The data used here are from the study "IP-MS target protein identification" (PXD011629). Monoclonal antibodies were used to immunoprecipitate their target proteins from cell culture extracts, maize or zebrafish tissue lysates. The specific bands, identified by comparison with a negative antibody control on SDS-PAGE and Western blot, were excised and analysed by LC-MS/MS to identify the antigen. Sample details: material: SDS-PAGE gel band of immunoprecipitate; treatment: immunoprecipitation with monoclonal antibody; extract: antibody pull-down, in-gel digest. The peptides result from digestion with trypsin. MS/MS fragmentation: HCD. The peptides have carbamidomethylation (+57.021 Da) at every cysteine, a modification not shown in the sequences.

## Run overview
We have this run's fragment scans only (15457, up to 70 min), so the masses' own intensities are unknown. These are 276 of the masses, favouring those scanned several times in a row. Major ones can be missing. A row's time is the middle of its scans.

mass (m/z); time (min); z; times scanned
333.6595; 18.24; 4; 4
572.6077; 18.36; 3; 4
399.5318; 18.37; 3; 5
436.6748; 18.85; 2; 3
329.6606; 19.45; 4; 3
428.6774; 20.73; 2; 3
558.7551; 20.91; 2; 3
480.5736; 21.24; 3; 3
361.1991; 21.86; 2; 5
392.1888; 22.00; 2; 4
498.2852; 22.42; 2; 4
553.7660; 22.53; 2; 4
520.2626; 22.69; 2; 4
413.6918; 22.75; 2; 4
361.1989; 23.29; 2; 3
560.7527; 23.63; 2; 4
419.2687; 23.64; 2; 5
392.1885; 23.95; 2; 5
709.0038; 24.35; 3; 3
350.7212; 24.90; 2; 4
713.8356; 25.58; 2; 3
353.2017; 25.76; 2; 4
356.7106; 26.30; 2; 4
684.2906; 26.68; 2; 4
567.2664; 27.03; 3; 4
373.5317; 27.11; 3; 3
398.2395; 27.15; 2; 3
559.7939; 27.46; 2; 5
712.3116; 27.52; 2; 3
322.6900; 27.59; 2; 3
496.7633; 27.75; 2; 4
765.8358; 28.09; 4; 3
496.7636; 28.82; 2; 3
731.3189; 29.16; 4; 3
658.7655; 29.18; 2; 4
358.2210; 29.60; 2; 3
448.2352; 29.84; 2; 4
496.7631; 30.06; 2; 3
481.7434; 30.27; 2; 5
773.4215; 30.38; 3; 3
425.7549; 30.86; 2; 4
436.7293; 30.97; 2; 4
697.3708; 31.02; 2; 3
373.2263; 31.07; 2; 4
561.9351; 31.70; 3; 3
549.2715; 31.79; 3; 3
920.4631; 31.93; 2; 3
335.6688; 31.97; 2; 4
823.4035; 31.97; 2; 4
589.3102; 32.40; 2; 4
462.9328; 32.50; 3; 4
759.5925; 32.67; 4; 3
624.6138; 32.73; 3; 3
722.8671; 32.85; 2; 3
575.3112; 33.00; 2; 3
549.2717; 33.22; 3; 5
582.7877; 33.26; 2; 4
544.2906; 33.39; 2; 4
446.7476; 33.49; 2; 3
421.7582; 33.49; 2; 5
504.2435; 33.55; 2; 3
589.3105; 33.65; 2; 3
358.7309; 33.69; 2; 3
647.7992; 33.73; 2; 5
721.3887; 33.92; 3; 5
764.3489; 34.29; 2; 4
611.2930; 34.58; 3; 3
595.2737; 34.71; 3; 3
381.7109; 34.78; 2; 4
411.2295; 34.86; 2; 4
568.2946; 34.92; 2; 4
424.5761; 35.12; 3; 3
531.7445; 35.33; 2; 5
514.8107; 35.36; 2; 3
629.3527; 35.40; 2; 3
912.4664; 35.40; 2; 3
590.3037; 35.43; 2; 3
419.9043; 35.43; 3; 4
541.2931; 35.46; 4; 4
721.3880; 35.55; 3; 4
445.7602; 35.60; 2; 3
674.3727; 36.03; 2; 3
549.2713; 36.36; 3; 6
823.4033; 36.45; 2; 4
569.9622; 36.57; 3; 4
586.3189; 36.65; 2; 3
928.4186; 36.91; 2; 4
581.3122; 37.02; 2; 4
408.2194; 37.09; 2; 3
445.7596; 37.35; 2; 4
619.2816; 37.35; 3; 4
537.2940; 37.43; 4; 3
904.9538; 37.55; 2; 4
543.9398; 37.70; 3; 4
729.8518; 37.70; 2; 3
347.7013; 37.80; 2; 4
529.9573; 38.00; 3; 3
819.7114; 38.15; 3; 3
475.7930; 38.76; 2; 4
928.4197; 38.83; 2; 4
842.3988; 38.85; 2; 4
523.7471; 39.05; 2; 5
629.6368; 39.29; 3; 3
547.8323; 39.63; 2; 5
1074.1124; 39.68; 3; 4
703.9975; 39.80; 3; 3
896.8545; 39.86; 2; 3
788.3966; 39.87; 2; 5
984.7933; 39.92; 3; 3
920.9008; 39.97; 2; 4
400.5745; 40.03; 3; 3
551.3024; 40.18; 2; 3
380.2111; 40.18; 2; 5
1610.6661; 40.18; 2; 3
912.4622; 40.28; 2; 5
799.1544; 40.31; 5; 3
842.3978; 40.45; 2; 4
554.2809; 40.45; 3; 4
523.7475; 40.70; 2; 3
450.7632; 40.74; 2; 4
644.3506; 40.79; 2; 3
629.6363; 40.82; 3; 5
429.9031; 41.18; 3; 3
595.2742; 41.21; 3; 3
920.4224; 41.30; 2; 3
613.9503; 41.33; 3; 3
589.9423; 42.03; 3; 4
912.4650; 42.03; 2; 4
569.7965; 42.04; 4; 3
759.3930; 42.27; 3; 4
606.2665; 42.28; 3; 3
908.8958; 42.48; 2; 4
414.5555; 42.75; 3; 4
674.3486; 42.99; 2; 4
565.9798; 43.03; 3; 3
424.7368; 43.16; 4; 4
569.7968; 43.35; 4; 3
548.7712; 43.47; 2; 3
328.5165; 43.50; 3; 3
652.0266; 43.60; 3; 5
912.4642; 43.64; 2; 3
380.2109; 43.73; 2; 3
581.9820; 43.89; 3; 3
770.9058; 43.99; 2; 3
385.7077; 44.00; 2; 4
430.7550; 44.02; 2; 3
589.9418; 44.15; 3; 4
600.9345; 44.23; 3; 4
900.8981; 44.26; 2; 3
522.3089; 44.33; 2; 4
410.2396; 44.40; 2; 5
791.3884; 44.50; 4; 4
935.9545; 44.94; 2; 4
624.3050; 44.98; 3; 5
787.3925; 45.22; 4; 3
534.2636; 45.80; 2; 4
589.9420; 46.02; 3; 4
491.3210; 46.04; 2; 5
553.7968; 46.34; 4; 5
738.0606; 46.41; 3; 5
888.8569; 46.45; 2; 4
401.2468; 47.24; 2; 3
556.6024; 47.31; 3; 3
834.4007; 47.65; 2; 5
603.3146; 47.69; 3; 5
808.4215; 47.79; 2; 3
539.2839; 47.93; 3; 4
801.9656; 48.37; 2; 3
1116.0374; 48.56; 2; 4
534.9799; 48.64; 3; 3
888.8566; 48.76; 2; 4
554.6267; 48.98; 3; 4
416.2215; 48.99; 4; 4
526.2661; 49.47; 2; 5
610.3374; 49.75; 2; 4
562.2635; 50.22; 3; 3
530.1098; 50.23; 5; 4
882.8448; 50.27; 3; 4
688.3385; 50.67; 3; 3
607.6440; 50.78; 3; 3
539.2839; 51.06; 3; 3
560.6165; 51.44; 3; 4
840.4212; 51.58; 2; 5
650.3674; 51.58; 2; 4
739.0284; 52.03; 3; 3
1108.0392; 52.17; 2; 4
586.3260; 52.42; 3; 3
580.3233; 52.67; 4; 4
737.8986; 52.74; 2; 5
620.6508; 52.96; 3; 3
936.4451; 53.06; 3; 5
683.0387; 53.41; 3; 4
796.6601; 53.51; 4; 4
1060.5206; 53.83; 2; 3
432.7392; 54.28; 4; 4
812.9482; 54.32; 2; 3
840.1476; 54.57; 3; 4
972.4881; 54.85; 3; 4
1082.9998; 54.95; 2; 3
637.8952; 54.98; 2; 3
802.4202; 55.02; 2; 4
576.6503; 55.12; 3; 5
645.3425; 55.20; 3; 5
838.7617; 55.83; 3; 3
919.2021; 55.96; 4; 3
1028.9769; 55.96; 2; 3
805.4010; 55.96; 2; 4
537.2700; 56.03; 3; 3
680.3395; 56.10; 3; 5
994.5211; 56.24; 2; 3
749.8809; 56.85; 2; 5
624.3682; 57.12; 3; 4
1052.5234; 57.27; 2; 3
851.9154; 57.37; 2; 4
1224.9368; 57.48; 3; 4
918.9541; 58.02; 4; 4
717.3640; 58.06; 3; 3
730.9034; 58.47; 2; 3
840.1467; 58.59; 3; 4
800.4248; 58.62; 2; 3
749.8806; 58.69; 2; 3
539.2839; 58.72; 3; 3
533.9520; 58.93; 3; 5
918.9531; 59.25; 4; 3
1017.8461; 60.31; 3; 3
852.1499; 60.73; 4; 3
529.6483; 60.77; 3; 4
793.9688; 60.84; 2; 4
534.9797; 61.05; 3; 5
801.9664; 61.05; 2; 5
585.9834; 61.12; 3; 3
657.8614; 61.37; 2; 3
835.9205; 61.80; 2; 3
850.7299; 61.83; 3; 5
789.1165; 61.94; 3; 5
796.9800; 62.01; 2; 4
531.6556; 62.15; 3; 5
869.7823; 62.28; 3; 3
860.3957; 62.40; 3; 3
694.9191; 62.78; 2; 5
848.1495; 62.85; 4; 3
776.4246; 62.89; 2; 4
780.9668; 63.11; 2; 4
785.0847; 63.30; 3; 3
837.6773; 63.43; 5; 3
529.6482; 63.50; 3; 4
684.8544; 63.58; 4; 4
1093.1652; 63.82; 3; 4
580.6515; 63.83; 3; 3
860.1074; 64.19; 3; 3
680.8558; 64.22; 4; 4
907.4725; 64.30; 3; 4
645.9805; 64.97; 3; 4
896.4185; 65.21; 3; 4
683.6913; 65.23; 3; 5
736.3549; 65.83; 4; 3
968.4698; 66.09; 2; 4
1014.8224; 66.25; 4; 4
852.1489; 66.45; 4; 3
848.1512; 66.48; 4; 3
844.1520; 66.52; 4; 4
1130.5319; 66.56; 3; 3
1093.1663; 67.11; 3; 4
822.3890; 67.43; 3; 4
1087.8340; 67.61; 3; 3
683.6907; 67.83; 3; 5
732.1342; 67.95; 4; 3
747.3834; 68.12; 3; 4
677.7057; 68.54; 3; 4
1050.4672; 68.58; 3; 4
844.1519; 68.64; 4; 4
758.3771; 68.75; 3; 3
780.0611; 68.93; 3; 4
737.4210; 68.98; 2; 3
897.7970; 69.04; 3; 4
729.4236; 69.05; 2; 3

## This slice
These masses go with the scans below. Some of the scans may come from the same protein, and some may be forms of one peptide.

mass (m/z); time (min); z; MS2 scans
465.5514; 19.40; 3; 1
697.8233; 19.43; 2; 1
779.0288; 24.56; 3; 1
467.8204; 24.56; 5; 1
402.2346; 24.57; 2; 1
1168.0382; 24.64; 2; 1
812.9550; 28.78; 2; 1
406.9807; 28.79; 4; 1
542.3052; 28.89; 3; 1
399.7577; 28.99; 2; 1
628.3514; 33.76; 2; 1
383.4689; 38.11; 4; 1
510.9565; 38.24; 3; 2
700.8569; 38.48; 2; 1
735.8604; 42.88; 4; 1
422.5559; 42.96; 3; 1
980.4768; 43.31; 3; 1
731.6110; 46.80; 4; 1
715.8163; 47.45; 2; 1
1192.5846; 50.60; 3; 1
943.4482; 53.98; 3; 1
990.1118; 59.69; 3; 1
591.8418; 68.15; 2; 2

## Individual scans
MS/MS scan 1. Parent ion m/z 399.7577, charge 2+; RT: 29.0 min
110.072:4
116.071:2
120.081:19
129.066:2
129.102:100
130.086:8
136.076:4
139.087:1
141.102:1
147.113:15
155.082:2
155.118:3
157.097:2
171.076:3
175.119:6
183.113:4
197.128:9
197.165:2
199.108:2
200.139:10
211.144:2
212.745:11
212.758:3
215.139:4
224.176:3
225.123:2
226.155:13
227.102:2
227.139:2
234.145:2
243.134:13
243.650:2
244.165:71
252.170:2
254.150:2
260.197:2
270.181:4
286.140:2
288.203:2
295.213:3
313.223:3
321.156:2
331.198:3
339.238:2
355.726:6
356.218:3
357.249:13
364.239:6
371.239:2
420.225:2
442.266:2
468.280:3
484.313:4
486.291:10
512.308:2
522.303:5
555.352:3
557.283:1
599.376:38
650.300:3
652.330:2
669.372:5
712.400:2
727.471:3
Ion assignments:
- y1, 147.113
- y2, 244.165
- y3, 357.249
- y4, 486.291
- y4²⁺, 243.650
- y5, 599.376
- y6, 727.471
- y6²⁺, 364.239
- b2, 200.139
- b3, 313.223
- b4, 442.266
- b5, 555.352
- y1-H2O, 129.102
- y1-NH3, 130.086
- y2-H2O, 226.155
- y2-NH3, 227.139
- y3-H2O, 339.238
- y4-H2O, 468.280
- y6-NH3²⁺, 355.726
- b2-NH3, 183.113
- b3-H2O, 295.213
- internal LP, 211.144
- internal LE-CO, 215.139
- internal LE-H2O, 225.123
- internal LE, 243.134
- internal LEL, 356.218
- internal KLEL, 484.313
Possible identities:
#1 AKLELPK, very strong, 99%
From: A-kinase anchor protein 11 (AKAP11, Q9UKA4, Homo sapiens)

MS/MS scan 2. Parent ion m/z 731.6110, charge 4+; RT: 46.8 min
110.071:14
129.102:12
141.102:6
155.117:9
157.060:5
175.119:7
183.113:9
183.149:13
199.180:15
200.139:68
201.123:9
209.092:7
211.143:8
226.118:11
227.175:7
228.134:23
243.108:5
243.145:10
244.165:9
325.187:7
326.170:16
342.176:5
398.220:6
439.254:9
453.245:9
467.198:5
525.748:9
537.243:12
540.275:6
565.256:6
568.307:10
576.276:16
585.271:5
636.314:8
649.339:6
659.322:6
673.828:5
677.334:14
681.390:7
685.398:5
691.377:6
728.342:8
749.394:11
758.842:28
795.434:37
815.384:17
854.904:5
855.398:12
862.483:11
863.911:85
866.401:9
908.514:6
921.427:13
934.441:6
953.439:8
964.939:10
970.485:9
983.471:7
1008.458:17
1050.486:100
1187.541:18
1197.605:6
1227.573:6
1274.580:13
Ion assignments:
- y1, 175.119
- y4, 565.256
- y7, 866.401
- y8, 953.439
- y9, 1050.486
- y9²⁺, 525.748
- y10, 1187.541
- y11, 1274.580
- y13²⁺, 758.842
- y14²⁺, 815.384
- y15²⁺, 863.911
- y15³⁺, 576.276
- y16²⁺, 921.427
- y17²⁺, 964.939
- y18²⁺, 1008.458
- y22²⁺, 1227.573
- b2, 228.134
- b3, 342.176
- b7, 795.434
- b7²⁺, 398.220
- b8, 908.514
- b11, 1197.605
- y10-H2O²⁺, 585.271
- y15-H2O²⁺, 854.904
- y15-NH3²⁺, 855.398
- b4-NH3, 453.245
- a2, 200.139
- internal IS-H2O, 183.113
- internal PL-CO, 183.149
- internal IS, 201.123
- internal PL, 211.143
- internal NQ, 243.108
- internal NK, 243.145
- internal PLN, 325.187
- internal PLD, 326.170
- internal PLDI, 439.254
- internal NQSH, 467.198
- internal PLNQS, 540.275
- internal PLNQSH, 677.334
- immonium H, 110.071
Possible identities:
#1 NINKPLDISSDPLNQSHPSGMLCVMR, very strong, 99%
From: A-kinase anchor protein 11 (AKAP11, Q9UKA4, Homo sapiens)
Likely interfering peptide: SDIGEVILVGGM[Oxidation]TR (2+), giving y5 537.243, y6 636.314, y7 749.394, y8 862.483

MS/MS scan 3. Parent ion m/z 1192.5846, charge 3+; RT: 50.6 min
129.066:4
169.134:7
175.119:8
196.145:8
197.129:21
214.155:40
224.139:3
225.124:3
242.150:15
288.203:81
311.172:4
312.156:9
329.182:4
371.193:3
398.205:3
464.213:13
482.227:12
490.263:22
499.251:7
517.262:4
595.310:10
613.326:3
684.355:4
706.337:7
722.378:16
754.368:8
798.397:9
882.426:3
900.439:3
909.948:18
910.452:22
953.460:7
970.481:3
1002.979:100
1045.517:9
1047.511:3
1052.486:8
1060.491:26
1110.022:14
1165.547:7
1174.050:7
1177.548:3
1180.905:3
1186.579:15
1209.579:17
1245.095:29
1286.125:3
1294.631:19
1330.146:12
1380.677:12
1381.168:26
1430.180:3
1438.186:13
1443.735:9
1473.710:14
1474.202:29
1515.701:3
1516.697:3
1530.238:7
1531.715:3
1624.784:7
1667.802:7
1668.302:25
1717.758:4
Ion assignments:
- y1, 175.119
- y2, 288.203
- y4, 490.263
- y6, 706.337
- y9, 1045.517
- y12, 1443.735
- y12²⁺, 722.378
- y15²⁺, 909.948
- y17²⁺, 1002.979
- y18²⁺, 1060.491
- y19²⁺, 1110.022
- y20²⁺, 1174.050
- y21²⁺, 1209.579
- y22²⁺, 1245.095
- y23²⁺, 1294.631
- y24²⁺, 1330.146
- y25²⁺, 1380.677
- y26²⁺, 1438.186
- y27²⁺, 1473.710
- y28²⁺, 1530.238
- y31²⁺, 1667.802
- b2, 242.150
- b3, 329.182
- b5, 517.262
- y20-NH3²⁺, 1165.547
- y23-NH3²⁺, 1286.125
- b2-H2O, 224.139
- b2-NH3, 225.124
- b3-H2O, 311.172
- b3-NH3, 312.156
- b4-H2O, 398.205
- b5-H2O, 499.251
- b6-NH3, 613.326
- b7-NH3, 684.355
- b8-H2O, 798.397
- b9-NH3, 900.439
- b10-H2O, 970.481
- a2, 214.155
- p-H2O³⁺, 1186.579
- y15²⁺ M+1, 910.452
- y25²⁺ M+1, 1381.168
- y27²⁺ M+1, 1474.202
- y31²⁺ M+1, 1668.302
Possible identities:
#1 QISSTLADTAVAAQVN[Deamidated]GEPYDLERPLETDSDLR, very strong, 99%
From: Threonine--tRNA ligase, mitochondrial (TARS2, Q9BW92, Homo sapiens)

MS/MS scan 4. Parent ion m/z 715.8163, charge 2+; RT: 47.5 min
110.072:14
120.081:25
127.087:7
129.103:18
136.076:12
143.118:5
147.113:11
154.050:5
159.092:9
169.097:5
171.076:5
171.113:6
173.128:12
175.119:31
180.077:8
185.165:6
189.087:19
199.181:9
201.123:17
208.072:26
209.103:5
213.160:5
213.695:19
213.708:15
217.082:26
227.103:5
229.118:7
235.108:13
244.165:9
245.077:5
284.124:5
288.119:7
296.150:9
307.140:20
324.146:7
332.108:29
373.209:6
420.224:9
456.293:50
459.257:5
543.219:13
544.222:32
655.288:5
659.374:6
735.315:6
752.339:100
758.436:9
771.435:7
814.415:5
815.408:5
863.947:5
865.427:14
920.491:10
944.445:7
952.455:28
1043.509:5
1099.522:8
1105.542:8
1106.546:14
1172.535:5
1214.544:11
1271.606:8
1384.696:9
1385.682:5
Ion assignments:
- y1, 175.119
- y5, 655.288
- y6, 752.339
- y7, 865.427
- y8, 952.455
- y9, 1099.522
- y10, 1214.544
- b2, 217.082
- b3, 332.108
- y6-NH3, 735.315
- a2, 189.087
- immonium F, 120.081
- immonium Y, 136.076
Possible identities:
#1 SEDFSLPAYMDR, very strong, 99%
From: Cytochrome c oxidase subunit 4 isoform 1, mitochondrial (COX4I1, P13073, Homo sapiens)

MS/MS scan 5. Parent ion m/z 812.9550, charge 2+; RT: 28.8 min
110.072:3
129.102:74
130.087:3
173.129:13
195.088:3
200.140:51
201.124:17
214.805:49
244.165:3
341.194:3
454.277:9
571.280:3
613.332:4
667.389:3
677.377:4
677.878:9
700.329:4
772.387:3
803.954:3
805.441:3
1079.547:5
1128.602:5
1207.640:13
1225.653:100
Ion assignments:
- y3, 341.194
- y4, 454.277
- y6, 667.389
- y11, 1128.602
- y12, 1225.653
- y12²⁺, 613.332
- y13²⁺, 677.377
- b2, 201.124
- y1-H2O, 129.102
- y1-NH3, 130.087
- y12-H2O, 1207.640
- a2, 173.129
- a3, 244.165
- p-H2O²⁺, 803.954
- internal GH, 195.088
- internal AK, 200.140
- immonium H, 110.072
Possible identities:
#1 SLAKPSTSSVNVLGHK, strong, 90%
From: A-kinase anchor protein 11 (AKAP11, Q9UKA4, Homo sapiens)

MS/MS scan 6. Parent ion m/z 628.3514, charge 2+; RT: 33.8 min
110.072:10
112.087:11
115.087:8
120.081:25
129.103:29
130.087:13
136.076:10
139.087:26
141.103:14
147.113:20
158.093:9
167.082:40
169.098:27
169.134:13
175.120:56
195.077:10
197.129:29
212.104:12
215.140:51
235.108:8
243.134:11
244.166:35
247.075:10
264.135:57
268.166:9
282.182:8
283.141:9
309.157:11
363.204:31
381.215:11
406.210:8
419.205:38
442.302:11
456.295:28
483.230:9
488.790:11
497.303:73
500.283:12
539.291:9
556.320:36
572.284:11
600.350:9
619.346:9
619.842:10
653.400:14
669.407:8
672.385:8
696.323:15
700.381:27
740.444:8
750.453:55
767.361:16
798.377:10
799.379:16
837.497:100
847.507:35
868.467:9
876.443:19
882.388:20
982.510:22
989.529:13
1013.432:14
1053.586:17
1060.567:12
Ion assignments:
- y1, 175.120
- y5, 556.320
- y6, 669.407
- y7, 740.444
- y8, 837.497
- y9²⁺, 497.303
- b3, 419.205
- b6, 700.381
- b8, 868.467
- b9, 982.510
- y1-NH3, 158.093
- y5-NH3, 539.291
- y9-NH3²⁺, 488.790
- a2, 235.108
- a6, 672.385
- p-H2O²⁺, 619.346
- p-NH3²⁺, 619.842
- internal PAL, 282.182
- internal PAN, 283.141
- immonium R-NH3, 112.087
- immonium F, 120.081
Possible identities:
#1 FDRPALPANVR, very strong, 99%
From: A-kinase anchor protein 11 (AKAP11, Q9UKA4, Homo sapiens)

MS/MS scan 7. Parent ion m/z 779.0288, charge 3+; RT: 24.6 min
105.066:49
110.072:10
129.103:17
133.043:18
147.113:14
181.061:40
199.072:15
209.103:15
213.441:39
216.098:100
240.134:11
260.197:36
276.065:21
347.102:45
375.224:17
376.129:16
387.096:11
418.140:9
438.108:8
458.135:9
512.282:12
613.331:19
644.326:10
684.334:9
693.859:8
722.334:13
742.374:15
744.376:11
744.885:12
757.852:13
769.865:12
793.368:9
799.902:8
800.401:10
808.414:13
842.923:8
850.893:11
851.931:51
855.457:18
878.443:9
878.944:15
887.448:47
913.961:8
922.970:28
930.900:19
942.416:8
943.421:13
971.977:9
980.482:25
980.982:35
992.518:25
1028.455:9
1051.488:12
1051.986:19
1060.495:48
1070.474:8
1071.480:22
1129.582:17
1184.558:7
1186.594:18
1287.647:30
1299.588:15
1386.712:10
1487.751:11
Ion assignments:
- y1, 147.113
- y2, 260.197
- y3, 375.224
- y4, 512.282
- y5, 613.331
- y6, 742.374
- y7, 855.457
- y8, 992.518
- y9, 1129.582
- y10, 1186.594
- y11, 1287.647
- y11²⁺, 644.326
- y12, 1386.712
- y12²⁺, 693.859
- y13, 1487.751
- y14²⁺, 808.414
- y15²⁺, 851.931
- y16²⁺, 887.448
- y17²⁺, 922.970
- y18²⁺, 980.482
- y19²⁺, 1060.495
- b2, 216.098
- b3, 376.129
- y1-H2O, 129.103
- y14-NH3²⁺, 799.902
- y15-H2O²⁺, 842.923
- y16-H2O²⁺, 878.443
- y17-H2O²⁺, 913.961
- y19-H2O²⁺, 1051.488
- y19-NH3²⁺, 1051.986
- b2-NH3, 199.072
- internal CD, 276.065
- internal CDA, 347.102
- internal CDAA, 418.140
- immonium H, 110.072
- immonium C(cam), 133.043
- y14-NH3²⁺ M+1, 800.401
- y16-H2O²⁺ M+1, 878.944
- y18²⁺ M+1, 980.982
Possible identities:
#1 SQCDAASQTVTGHHLETHDLK, very strong, 99%
From: A-kinase anchor protein 11 (AKAP11, Q9UKA4, Homo sapiens)

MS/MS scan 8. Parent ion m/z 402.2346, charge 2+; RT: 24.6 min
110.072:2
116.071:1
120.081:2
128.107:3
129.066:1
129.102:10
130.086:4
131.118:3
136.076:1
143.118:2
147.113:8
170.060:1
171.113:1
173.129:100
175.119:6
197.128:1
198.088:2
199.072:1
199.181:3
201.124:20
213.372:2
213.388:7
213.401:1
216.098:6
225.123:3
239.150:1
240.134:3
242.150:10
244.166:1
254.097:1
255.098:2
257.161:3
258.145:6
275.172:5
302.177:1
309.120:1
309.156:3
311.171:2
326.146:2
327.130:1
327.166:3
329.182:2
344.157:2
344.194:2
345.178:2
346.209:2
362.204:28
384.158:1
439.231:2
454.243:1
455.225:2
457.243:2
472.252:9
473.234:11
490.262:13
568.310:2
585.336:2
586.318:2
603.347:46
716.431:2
Ion assignments:
- y1, 147.113
- y2, 275.172
- y3, 362.204
- y4, 490.262
- y5, 603.347
- y5²⁺, 302.177
- y6, 716.431
- b2, 201.124
- y1-H2O, 129.102
- y1-NH3, 130.086
- y2-H2O, 257.161
- y2-NH3, 258.145
- y3-H2O, 344.194
- y3-NH3, 345.178
- y4-H2O, 472.252
- y4-NH3, 473.234
- y5-H2O, 585.336
- y5-NH3, 586.318
- a2, 173.129
- internal QS-H2O, 198.088
- internal QS, 216.098
- internal LQ, 242.150
- internal LQS-H2O, 311.171
- internal QSQ-H2O, 326.146
- internal LQS, 329.182
- internal QSQ, 344.157
- internal LQSQ, 457.243
Possible identities:
#1 SLLQSQK, very strong, 99%
From: A-kinase anchor protein 11 (AKAP11, Q9UKA4, Homo sapiens)

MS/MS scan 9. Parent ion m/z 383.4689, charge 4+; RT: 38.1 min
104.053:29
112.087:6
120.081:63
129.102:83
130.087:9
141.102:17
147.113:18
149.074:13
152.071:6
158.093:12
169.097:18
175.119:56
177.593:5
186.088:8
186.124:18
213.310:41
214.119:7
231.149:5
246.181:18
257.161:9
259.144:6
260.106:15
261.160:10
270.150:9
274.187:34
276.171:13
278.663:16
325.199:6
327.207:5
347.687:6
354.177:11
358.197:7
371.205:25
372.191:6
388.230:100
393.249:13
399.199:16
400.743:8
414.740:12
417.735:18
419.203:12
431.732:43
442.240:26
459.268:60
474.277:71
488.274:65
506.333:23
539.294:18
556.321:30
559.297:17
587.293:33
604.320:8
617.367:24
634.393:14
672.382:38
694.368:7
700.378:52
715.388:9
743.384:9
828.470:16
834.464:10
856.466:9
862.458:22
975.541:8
Against scan 6, this peptide measures about 275.16 Da heavier. Recurring here: that scan's y1 and y5. Shifted by that mass: scan 6's b3 to 694.368 (b5 here), b6 to 975.541 (b8 here).
Ion assignments:
- y1, 175.119
- y2, 274.187
- y3, 388.230
- y4, 459.268
- y5, 556.321
- y5²⁺, 278.663
- b2, 276.171
- b5, 694.368
- b5²⁺, 347.687
- b7, 862.458
- b7²⁺, 431.732
- b8, 975.541
- b8²⁺, 488.274
- y1-NH3, 158.093
- y2-NH3, 257.161
- y3-NH3, 371.205
- y4-NH3, 442.240
- y5-NH3, 539.294
- y5-NH3²⁺, 270.150
- b2-NH3, 259.144
- a7, 834.464
- internal PA-CO, 141.102
- internal PA, 169.097
- internal AN, 186.088
- internal NV-CO, 186.124
- internal NV, 214.119
- internal RPA, 325.199
- internal FDR, 419.203
- immonium R-NH3, 112.087
- immonium F, 120.081
Possible identities:
#1 FKFDRPALPANVR, very strong, 98%
From: A-kinase anchor protein 11 (AKAP11, Q9UKA4, Homo sapiens)

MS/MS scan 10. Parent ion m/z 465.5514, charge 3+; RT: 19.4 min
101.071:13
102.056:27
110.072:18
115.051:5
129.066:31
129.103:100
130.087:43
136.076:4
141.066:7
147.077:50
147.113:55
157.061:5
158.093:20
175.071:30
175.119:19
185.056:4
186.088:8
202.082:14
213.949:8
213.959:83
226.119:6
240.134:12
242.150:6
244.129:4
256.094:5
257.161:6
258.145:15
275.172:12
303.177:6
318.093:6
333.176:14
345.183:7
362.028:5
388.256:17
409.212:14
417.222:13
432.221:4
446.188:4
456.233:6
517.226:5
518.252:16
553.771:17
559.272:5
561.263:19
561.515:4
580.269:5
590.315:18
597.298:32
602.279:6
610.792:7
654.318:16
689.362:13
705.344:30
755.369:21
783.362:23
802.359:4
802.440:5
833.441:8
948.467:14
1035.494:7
Ion assignments:
- y1, 147.113
- y2, 275.172
- y3, 388.256
- y5, 590.315
- y6, 705.344
- y7, 833.441
- y7²⁺, 417.222
- y8, 948.467
- y9, 1035.494
- y9²⁺, 518.252
- y10²⁺, 553.771
- y11²⁺, 610.792
- b2, 175.071
- y1-H2O, 129.103
- y1-NH3, 130.087
- y2-H2O, 257.161
- y2-NH3, 258.145
- y11-NH3²⁺, 602.279
- b2-H2O, 157.061
- a2, 147.077
- internal DSD, 318.093
- internal SDKD, 446.188
- immonium Q, 101.071
Possible identities:
#1 SSNASDKDSDLQK, very strong, 99%
From: A-kinase anchor protein 11 (AKAP11, Q9UKA4, Homo sapiens)

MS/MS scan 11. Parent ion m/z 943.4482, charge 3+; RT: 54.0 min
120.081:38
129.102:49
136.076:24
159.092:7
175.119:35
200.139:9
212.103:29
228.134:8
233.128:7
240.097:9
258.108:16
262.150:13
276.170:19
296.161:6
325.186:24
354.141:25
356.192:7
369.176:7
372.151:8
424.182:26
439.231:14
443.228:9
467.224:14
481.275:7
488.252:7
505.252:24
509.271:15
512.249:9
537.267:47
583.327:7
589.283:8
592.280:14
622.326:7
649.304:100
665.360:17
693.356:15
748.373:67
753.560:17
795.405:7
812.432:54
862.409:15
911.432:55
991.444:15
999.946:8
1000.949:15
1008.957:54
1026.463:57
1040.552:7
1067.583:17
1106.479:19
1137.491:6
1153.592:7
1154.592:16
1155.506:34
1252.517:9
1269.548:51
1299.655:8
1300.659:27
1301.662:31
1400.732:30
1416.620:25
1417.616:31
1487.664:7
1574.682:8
Ion assignments:
- y1, 175.119
- y2, 262.150
- y4, 505.252
- y5, 592.280
- y6, 649.304
- y7, 748.373
- y8, 911.432
- y9, 1026.463
- y10, 1155.506
- y11, 1269.548
- y12, 1416.620
- y13, 1487.664
- y14, 1574.682
- y18²⁺, 1008.957
- b2, 276.170
- b4, 488.252
- b7, 812.432
- y10-H2O, 1137.491
- y11-NH3, 1252.517
- y18-H2O²⁺, 999.946
- b7-NH3, 795.405
- internal NI-CO, 200.139
- internal PN, 212.103
- internal NI, 228.134
- internal PPT, 296.161
- internal PNI, 325.186
- internal PDPN, 424.182
- internal PPTF, 443.228
- internal PDPNI, 537.267
- immonium F, 120.081
- immonium Y, 136.076
- immonium W, 159.092
- y12 M+1, 1417.616
Possible identities:
#1 FKPDPNIPPTFSAFNEDYVGSGWSR, very strong, 99%
From: Nuclease EXOG, mitochondrial (EXOG, Q9Y2C4, Homo sapiens)

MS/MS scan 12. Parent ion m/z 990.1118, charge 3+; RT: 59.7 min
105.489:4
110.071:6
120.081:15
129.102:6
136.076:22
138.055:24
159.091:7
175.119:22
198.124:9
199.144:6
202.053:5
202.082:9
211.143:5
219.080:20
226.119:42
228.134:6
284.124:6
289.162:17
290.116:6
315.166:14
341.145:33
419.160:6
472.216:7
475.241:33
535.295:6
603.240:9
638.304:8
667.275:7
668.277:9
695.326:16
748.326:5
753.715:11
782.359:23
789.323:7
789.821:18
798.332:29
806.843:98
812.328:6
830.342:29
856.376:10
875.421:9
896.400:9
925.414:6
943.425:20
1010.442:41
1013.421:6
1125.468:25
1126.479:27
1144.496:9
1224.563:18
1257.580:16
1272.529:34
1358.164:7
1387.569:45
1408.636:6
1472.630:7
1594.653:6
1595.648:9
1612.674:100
Ion assignments:
- y1, 175.119
- y2, 289.162
- y3, 475.241
- y4, 638.304
- y5, 695.326
- y6, 782.359
- y7, 896.400
- y8, 1010.442
- y9, 1125.468
- y10, 1272.529
- y11, 1387.569
- y13, 1612.674
- y13²⁺, 806.843
- y14²⁺, 856.376
- b2, 219.080
- b3, 290.116
- b4, 419.160
- b6, 667.275
- b7, 830.342
- b8, 943.425
- b10, 1144.496
- b11, 1257.580
- y13-H2O, 1594.653
- y13-NH3, 1595.648
- y13-NH3²⁺, 798.332
- b3-CH4SO, 226.119
- b7-H2O, 812.328
- b8-H2O, 925.414
- b10-H2O, 1126.479
- internal SN, 202.082
- internal NI, 228.134
- internal LSN, 315.166
- internal PQD, 341.145
- internal PQDFD, 603.240
- immonium F, 120.081
- immonium Y, 136.076
- immonium W, 159.091
Possible identities:
#1 AM[Oxidation]AETFYLSNIVPQDFDNNSGYWNR, very strong, 99%
From: Nuclease EXOG, mitochondrial (EXOG, Q9Y2C4, Homo sapiens)

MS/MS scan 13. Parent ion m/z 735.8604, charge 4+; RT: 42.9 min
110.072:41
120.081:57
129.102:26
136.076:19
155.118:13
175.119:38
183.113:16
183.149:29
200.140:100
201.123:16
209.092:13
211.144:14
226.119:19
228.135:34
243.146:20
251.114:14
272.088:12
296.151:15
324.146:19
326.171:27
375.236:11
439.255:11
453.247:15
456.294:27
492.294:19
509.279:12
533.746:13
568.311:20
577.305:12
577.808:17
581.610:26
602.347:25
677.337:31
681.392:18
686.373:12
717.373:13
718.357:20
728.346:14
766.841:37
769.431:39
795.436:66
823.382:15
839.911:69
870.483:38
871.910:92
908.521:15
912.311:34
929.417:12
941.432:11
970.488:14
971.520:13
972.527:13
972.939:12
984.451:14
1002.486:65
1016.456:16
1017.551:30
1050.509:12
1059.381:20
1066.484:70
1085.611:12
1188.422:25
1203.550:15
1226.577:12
Ion assignments:
- y1, 175.119
- y9, 1066.484
- y9²⁺, 533.746
- y10, 1203.550
- y13²⁺, 766.841
- y14²⁺, 823.382
- y15²⁺, 871.910
- y15³⁺, 581.610
- y16²⁺, 929.417
- y17²⁺, 972.939
- y18²⁺, 1016.456
- b2, 228.135
- b7, 795.436
- b8, 908.521
- y9-CH4SO, 1002.486
- y15-CH4SO²⁺, 839.911
- y18-CH4SO²⁺, 984.451
- y22-H2O²⁺, 1226.577
- b4-NH3, 453.247
- a2, 200.140
- internal PLD, 326.171
- internal PLDI, 439.255
- internal PLNQSH, 677.337
- immonium H, 110.072
Possible identities:
#1 NINKPLDISSDPLNQSHPSGM[Oxidation]LCVMR selected as M+1, moderate, 65%
#2 NINKPLDISSDPLNQSHPSGMLCVM[Oxidation]R selected as M+1, very weak, 25%
The fragments leave the site open.
From: A-kinase anchor protein 11 (AKAP11, Q9UKA4, Homo sapiens)

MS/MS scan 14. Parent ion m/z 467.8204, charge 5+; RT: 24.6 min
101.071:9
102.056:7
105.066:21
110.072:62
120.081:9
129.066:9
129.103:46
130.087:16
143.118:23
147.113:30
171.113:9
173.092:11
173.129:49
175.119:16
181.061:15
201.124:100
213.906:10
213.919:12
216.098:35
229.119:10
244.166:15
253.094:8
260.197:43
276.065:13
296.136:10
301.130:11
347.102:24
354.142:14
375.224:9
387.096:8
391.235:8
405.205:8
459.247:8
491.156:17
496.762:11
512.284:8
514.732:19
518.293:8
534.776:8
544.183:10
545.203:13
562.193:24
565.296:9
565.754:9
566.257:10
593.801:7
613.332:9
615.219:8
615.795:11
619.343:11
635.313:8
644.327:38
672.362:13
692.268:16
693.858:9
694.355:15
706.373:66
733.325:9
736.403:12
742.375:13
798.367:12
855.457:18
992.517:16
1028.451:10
The same neutral mass as scan 7, in a different charge state and at about the same time. The peaks in common include that scan's y3, y4, y5, y6, y7, y8, y11²⁺ and y12²⁺.
Ion assignments:
- y1, 147.113
- y2, 260.197
- y3, 375.224
- y4, 512.284
- y5, 613.332
- y6, 742.375
- y7, 855.457
- y8, 992.517
- y8²⁺, 496.762
- y9²⁺, 565.296
- y10²⁺, 593.801
- y11²⁺, 644.327
- y12²⁺, 693.858
- b2, 216.098
- b4, 491.156
- b5, 562.193
- y1-H2O, 129.103
- y1-NH3, 130.087
- b5-H2O, 544.183
- b6-H2O, 615.219
- internal TGH, 296.136
- internal CDA, 347.102
- internal THD, 354.142
- immonium Q, 101.071
- immonium E, 102.056
- immonium H, 110.072
- y12²⁺ M+1, 694.355
Possible identities:
#1 SQCDAASQTVTGHHLETHDLK, very strong, 99%
From: A-kinase anchor protein 11 (AKAP11, Q9UKA4, Homo sapiens)

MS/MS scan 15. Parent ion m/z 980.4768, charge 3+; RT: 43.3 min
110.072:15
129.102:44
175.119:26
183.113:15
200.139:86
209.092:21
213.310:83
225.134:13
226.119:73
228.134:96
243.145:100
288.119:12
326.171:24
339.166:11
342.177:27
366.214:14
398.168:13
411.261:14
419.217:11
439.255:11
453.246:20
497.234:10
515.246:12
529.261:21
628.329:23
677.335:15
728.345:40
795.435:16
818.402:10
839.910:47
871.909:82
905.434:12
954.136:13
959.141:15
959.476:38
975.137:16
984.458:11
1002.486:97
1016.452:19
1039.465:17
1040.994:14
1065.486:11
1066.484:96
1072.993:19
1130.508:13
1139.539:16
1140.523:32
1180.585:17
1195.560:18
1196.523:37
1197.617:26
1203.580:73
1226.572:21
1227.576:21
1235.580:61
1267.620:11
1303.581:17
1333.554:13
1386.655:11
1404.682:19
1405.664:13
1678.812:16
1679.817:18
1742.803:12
Against scan 2, this peptide measures about 15.99 Da heavier. Shared peaks include scan 2's b2, b3, b7, b11 and y1. Shifted by that mass, divided by the ion's charge: that scan's y9 to 1066.484, y15²⁺ to 871.909, y18²⁺ to 1016.452, y22²⁺ to 1235.580.
Ion assignments:
- y1, 175.119
- y9, 1066.484
- y15, 1742.803
- y15²⁺, 871.909
- y18²⁺, 1016.452
- y19²⁺, 1072.993
- y20²⁺, 1130.508
- y22²⁺, 1235.580
- b2, 228.134
- b3, 342.177
- b7, 795.435
- b11, 1197.617
- y7-CH4SO, 818.402
- y8-CH4SO, 905.434
- y9-CH4SO, 1002.486
- y10-CH4SO, 1139.539
- y15-CH4SO, 1678.812
- y15-CH4SO²⁺, 839.910
- y18-CH4SO²⁺, 984.458
- y19-CH4SO²⁺, 1040.994
- y22-CH4SO²⁺, 1203.580
- y22-H2O²⁺, 1226.572
- y25-NH3²⁺, 1404.682
- b4-NH3, 453.246
- b11-NH3, 1180.585
- a2, 200.139
- p-CH4SO³⁺, 959.141
- internal PLD, 326.171
- internal PLDI, 439.255
- internal PLNQSH, 677.335
- immonium H, 110.072
- p-CH4SO³⁺ M+1, 959.476
- y15-CH4SO M+1, 1679.817
Possible identities:
#1 NINKPLDISSDPLNQSHPSGM[Oxidation]LCVMR, weak, 60%
#2 NINKPLDISSDPLNQSHPSGMLCVM[Oxidation]R, very weak, 30%
The fragments leave the site open.
From: A-kinase anchor protein 11 (AKAP11, Q9UKA4, Homo sapiens)

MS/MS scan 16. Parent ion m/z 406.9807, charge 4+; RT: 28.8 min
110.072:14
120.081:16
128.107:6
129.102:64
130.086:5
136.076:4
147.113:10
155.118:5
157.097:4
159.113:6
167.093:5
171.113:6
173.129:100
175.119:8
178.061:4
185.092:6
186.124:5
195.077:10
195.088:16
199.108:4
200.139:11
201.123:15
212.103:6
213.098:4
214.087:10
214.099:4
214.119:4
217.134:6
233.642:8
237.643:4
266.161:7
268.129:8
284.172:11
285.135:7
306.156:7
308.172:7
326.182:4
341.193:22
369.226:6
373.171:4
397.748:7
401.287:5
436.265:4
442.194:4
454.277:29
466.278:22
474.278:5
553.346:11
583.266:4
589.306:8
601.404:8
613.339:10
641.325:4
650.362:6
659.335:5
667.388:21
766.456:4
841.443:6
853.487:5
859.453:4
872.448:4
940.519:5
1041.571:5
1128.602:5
Same neutral mass as scan 5, in a different charge state and at about the same time. The peaks in common include that scan's b2, y3, y4, y6 and y11.
Ion assignments:
- y1, 147.113
- y2, 284.172
- y3, 341.193
- y4, 454.277
- y5, 553.346
- y6, 667.388
- y7, 766.456
- y8, 853.487
- y9, 940.519
- y10, 1041.571
- y11, 1128.602
- b2, 201.123
- b9, 859.453
- y1-H2O, 129.102
- y1-NH3, 130.086
- y2-H2O, 266.161
- y4-H2O, 436.265
- y6-NH3, 650.362
- b9-H2O, 841.443
- a2, 173.129
- internal PS-CO, 157.097
- internal GH-CO, 167.093
- internal LG, 171.113
- internal PS, 185.092
- internal VN-CO, 186.124
- internal GH, 195.088
- internal AK, 200.139
- internal VN, 214.119
- internal LGH, 308.172
- internal PSTS, 373.171
- immonium H, 110.072
Possible identities:
#1 SLAKPSTSSVNVLGHK, very strong, 99%
From: A-kinase anchor protein 11 (AKAP11, Q9UKA4, Homo sapiens)

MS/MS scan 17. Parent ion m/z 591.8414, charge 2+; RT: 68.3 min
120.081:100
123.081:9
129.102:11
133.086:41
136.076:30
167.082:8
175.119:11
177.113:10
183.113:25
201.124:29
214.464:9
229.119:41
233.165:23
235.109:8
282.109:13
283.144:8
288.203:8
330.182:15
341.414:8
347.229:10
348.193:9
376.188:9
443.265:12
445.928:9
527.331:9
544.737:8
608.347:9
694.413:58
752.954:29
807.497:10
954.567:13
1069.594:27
Ion assignments:
- y3, 347.229
- y6, 694.413
- y7, 807.497
- y8, 954.567
- y9, 1069.594
- b2, 229.119
- b3, 376.188
- y1-H2O, 129.102
- a2, 201.124
- a3, 348.193
- internal FS, 235.109
- immonium F, 120.081
Possible identities:
#1 IDFIFSLLSK, very strong, 99%
From: A-kinase anchor protein 11 (AKAP11, Q9UKA4, Homo sapiens)

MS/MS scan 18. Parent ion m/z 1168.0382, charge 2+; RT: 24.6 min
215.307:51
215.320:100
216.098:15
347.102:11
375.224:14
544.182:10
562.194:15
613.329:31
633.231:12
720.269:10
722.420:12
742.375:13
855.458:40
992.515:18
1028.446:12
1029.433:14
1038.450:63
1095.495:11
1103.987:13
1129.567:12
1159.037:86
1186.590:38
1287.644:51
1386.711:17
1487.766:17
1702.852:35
Same neutral mass as scan 7, at another charge and at about the same time. Recurring here: that scan's y6, y7, y8, y9, y10, y11, y12 and y13.
Ion assignments:
- y3, 375.224
- y5, 613.329
- y6, 742.375
- y7, 855.458
- y8, 992.515
- y9, 1129.567
- y10, 1186.590
- y11, 1287.644
- y12, 1386.711
- y13, 1487.766
- y15, 1702.852
- b2, 216.098
- b5, 562.194
- b6, 633.231
- b7, 720.269
- b19²⁺, 1038.450
- b5-H2O, 544.182
- b19-H2O²⁺, 1029.433
- p-H2O²⁺, 1159.037
- internal CDA, 347.102
Possible identities:
#1 SQCDAASQTVTGHHLETHDLK, very strong, 99%
From: A-kinase anchor protein 11 (AKAP11, Q9UKA4, Homo sapiens)

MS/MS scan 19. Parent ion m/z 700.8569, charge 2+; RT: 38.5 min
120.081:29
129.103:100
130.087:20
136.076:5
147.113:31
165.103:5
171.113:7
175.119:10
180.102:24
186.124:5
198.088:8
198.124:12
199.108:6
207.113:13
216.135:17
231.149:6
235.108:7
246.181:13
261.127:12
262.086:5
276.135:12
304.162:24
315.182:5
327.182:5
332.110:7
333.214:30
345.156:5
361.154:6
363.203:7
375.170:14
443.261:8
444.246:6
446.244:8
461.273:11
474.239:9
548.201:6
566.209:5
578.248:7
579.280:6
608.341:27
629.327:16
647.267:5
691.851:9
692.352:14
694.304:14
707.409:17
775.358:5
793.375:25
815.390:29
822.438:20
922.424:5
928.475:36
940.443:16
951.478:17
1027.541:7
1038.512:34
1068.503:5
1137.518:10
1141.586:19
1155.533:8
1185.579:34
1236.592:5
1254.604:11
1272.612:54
Ion assignments:
- y1, 147.113
- y2, 246.181
- y3, 333.214
- y4, 461.273
- y5, 608.341
- y6, 707.409
- y7, 822.438
- y8, 951.478
- y9, 1038.512
- y10, 1185.579
- y11, 1272.612
- b2, 216.135
- b3, 363.203
- b5, 579.280
- b6, 694.304
- b7, 793.375
- b8, 940.443
- b9, 1068.503
- b10, 1155.533
- b11, 1254.604
- y1-H2O, 129.103
- y1-NH3, 130.087
- y4-H2O, 443.261
- y4-NH3, 444.246
- b2-H2O, 198.124
- b2-NH3, 199.108
- b7-H2O, 775.358
- b8-H2O, 922.424
- b10-H2O, 1137.518
- b11-H2O, 1236.592
- p-H2O²⁺, 691.851
- internal SF-CO, 207.113
- internal SF, 235.108
- internal FQ, 276.135
- internal SED, 332.110
- immonium F, 120.081
- p-H2O²⁺ M+1, 692.352
Possible identities:
#1 KSFSEDVFQSVK, very strong, 99%
From: A-kinase anchor protein 11 (AKAP11, Q9UKA4, Homo sapiens)
Likely interfering peptide: IM[Oxidation]NVIGEPIDER (2+), giving y1 175.119, b2 261.127, y2 304.162, b3 375.170, b4 474.239, y5 629.327, y7 815.390, y8 928.475, y9 1027.541, y10 1141.586

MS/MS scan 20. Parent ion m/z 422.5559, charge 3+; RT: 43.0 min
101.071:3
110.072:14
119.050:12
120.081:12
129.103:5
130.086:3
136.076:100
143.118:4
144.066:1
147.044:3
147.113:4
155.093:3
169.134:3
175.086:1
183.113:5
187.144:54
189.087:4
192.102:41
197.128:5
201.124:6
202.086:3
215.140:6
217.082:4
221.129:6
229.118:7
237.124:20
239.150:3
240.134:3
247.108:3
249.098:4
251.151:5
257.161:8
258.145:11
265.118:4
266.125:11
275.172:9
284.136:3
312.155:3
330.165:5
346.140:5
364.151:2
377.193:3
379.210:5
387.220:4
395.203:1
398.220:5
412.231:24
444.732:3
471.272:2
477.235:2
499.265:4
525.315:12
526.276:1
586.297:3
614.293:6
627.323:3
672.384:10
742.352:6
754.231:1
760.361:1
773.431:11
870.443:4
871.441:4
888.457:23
Ion assignments:
- y1, 147.113
- y2, 275.172
- y3, 412.231
- y4, 525.315
- y5, 672.384
- y6, 773.431
- y6²⁺, 387.220
- y7, 888.457
- y7²⁺, 444.732
- b2, 265.118
- y1-H2O, 129.103
- y1-NH3, 130.086
- y2-H2O, 257.161
- y2-NH3, 258.145
- y3-NH3, 395.203
- y7-H2O, 870.443
- b2-H2O, 247.108
- a2, 237.124
- internal TL-CO, 187.144
- internal DT-CO, 189.087
- internal TL-H2O, 197.128
- internal LD-CO, 201.124
- internal TL, 215.140
- internal DT, 217.082
- internal LD, 229.118
- internal LH, 251.151
- internal HQ, 266.125
- internal TLD-H2O, 312.155
- internal TLD, 330.165
- internal DTF-H2O, 346.140
- internal DTF, 364.151
- internal LHQ, 379.210
- internal FLH, 398.220
- internal LDTF, 477.235
- internal TFLH, 499.265
- internal FLHQ, 526.276
- immonium Q, 101.071
- immonium H, 110.072
- immonium F, 120.081
- immonium Y, 136.076
Possible identities:
#1 YTLDTFLHQK, very strong, 99%
From: A-kinase anchor protein 11 (AKAP11, Q9UKA4, Homo sapiens)

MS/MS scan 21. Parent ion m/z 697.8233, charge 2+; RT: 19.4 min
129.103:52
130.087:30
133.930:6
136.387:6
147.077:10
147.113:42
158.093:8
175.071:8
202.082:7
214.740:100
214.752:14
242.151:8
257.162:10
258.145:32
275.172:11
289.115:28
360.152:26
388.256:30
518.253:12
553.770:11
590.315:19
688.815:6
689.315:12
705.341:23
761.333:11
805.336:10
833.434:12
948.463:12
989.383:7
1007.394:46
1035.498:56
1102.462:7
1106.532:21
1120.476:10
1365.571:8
Same neutral mass as scan 10, in a different charge state and at about the same time. Shared peaks include that scan's y3, y5, y6, y7, y8, y9, y9²⁺ and y10²⁺.
Ion assignments:
- y1, 147.113
- y2, 275.172
- y3, 388.256
- y5, 590.315
- y6, 705.341
- y7, 833.434
- y8, 948.463
- y9, 1035.498
- y9²⁺, 518.253
- y10, 1106.532
- y10²⁺, 553.770
- b2, 175.071
- b3, 289.115
- b4, 360.152
- b8, 805.336
- b10, 1007.394
- b11, 1120.476
- y1-H2O, 129.103
- y1-NH3, 130.087
- y2-H2O, 257.162
- y2-NH3, 258.145
- b10-H2O, 989.383
- b11-H2O, 1102.462
- a2, 147.077
- p-H2O²⁺, 688.815
- p-NH3²⁺, 689.315
- internal SN, 202.082
- internal LQ, 242.151
Possible identities:
#1 SSNASDKDSDLQK, very strong, 99%
From: A-kinase anchor protein 11 (AKAP11, Q9UKA4, Homo sapiens)

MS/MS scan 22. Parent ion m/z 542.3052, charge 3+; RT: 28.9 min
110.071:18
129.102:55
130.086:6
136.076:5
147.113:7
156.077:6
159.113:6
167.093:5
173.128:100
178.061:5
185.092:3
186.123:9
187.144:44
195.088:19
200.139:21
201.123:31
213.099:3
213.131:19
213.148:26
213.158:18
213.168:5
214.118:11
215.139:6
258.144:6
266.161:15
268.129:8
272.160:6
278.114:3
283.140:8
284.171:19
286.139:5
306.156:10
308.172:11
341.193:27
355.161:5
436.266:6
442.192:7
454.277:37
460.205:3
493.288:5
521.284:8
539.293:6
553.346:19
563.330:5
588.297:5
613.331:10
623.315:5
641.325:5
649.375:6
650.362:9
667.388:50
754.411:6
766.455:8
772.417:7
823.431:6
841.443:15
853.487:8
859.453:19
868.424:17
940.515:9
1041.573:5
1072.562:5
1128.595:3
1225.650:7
Same neutral mass as scan 16, in a different charge state and at about the same time. Recurring here: scan 16's y4, y5, y6, y7, y8, y9, y10 and y11.
Ion assignments:
- y1, 147.113
- y2, 284.171
- y3, 341.193
- y4, 454.277
- y5, 553.346
- y6, 667.388
- y7, 766.455
- y8, 853.487
- y9, 940.515
- y10, 1041.573
- y10²⁺, 521.284
- y11, 1128.595
- y12, 1225.650
- y12²⁺, 613.331
- b2, 201.123
- b3, 272.160
- b8, 772.417
- b9, 859.453
- b11, 1072.562
- y1-H2O, 129.102
- y1-NH3, 130.086
- y2-H2O, 266.161
- y4-H2O, 436.266
- y6-NH3, 650.362
- b8-H2O, 754.411
- b9-H2O, 841.443
- a2, 173.128
- internal GH-CO, 167.093
- internal PS, 185.092
- internal VN-CO, 186.123
- internal GH, 195.088
- internal AK, 200.139
- internal VL, 213.158
- internal VN, 214.118
- internal PST-H2O, 268.129
- internal PST, 286.139
- internal LGH, 308.172
- internal PSTSS, 460.205
- immonium H, 110.071
Possible identities:
#1 SLAKPSTSSVNVLGHK, very strong, 99%
From: A-kinase anchor protein 11 (AKAP11, Q9UKA4, Homo sapiens)

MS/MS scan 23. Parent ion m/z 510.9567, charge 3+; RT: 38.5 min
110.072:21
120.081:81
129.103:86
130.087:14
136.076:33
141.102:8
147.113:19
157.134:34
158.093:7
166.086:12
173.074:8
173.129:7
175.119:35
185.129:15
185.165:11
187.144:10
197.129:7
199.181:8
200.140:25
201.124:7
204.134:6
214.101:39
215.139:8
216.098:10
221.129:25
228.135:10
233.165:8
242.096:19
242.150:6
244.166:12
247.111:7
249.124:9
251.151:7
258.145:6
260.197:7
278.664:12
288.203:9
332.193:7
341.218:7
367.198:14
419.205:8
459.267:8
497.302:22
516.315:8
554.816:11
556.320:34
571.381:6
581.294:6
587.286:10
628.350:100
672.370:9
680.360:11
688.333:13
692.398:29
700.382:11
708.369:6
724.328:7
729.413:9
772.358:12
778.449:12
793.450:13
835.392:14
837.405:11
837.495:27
The same neutral mass as scan 9, at another charge and at about the same time. Recurring here: scan 9's y1, y4, y5 and y5²⁺.
Ion assignments:
- y1, 175.119
- y4, 459.267
- y5, 556.320
- y5²⁺, 278.664
- y8, 837.495
- y9²⁺, 497.302
- y10²⁺, 554.816
- y11²⁺, 628.350
- y12²⁺, 692.398
- y1-NH3, 158.093
- internal FDR, 419.205
- immonium F, 120.081
Possible identities:
#1 FKFDRPALPANVR, very strong, 99%
From: A-kinase anchor protein 11 (AKAP11, Q9UKA4, Homo sapiens)

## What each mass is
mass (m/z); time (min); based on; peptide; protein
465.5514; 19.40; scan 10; SSNASDKDSDLQK; AKAP11
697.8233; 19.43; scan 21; SSNASDKDSDLQK; AKAP11
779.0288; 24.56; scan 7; SQCDAASQTVTGHHLETHDLK; AKAP11
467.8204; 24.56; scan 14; SQCDAASQTVTGHHLETHDLK; AKAP11
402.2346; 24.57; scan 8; SLLQSQK; AKAP11
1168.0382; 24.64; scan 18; SQCDAASQTVTGHHLETHDLK; AKAP11
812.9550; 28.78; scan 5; SLAKPSTSSVNVLGHK; AKAP11
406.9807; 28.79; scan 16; SLAKPSTSSVNVLGHK; AKAP11
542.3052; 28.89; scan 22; SLAKPSTSSVNVLGHK; AKAP11
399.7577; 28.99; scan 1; AKLELPK; AKAP11
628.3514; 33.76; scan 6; FDRPALPANVR; AKAP11
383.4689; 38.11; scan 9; FKFDRPALPANVR; AKAP11
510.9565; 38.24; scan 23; FKFDRPALPANVR; AKAP11
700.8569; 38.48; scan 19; KSFSEDVFQSVK; AKAP11
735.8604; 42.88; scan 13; NINKPLDISSDPLNQSHPSGM[Oxidation]LCVMR selected as M+1 (site uncertain); AKAP11
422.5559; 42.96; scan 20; YTLDTFLHQK; AKAP11
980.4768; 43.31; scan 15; NINKPLDISSDPLNQSHPSGM[Oxidation]LCVMR (site uncertain); AKAP11
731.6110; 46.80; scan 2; NINKPLDISSDPLNQSHPSGMLCVMR; AKAP11
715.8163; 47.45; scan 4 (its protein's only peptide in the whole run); SEDFSLPAYMDR; COX4I1 (rests on one peptide)
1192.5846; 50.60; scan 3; QISSTLADTAVAAQVN[Deamidated]GEPYDLERPLETDSDLR; TARS2
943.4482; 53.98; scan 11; FKPDPNIPPTFSAFNEDYVGSGWSR; EXOG
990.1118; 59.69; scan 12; AM[Oxidation]AETFYLSNIVPQDFDNNSGYWNR; EXOG
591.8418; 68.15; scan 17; IDFIFSLLSK; AKAP11

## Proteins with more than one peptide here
- Scans 1, 2, 5, 6, 7, 8, 9, 10, 13, 14, 15, 16, 17, 18, 19, 20, 21, 22 and 23: 11 peptides of A-kinase anchor protein 11 (AKAP11, Q9UKA4, Homo sapiens). These scans cover residues 17-35, 103-128, 138-147, 154-163, 214-234, 244-259, 284-296, 331-337 and 401-413 of its 1901 residues.
- Scans 11 and 12: 2 peptides of Nuclease EXOG, mitochondrial (EXOG, Q9Y2C4, Homo sapiens). These scans cover residues 114-138 and 153-177 of its 368 residues.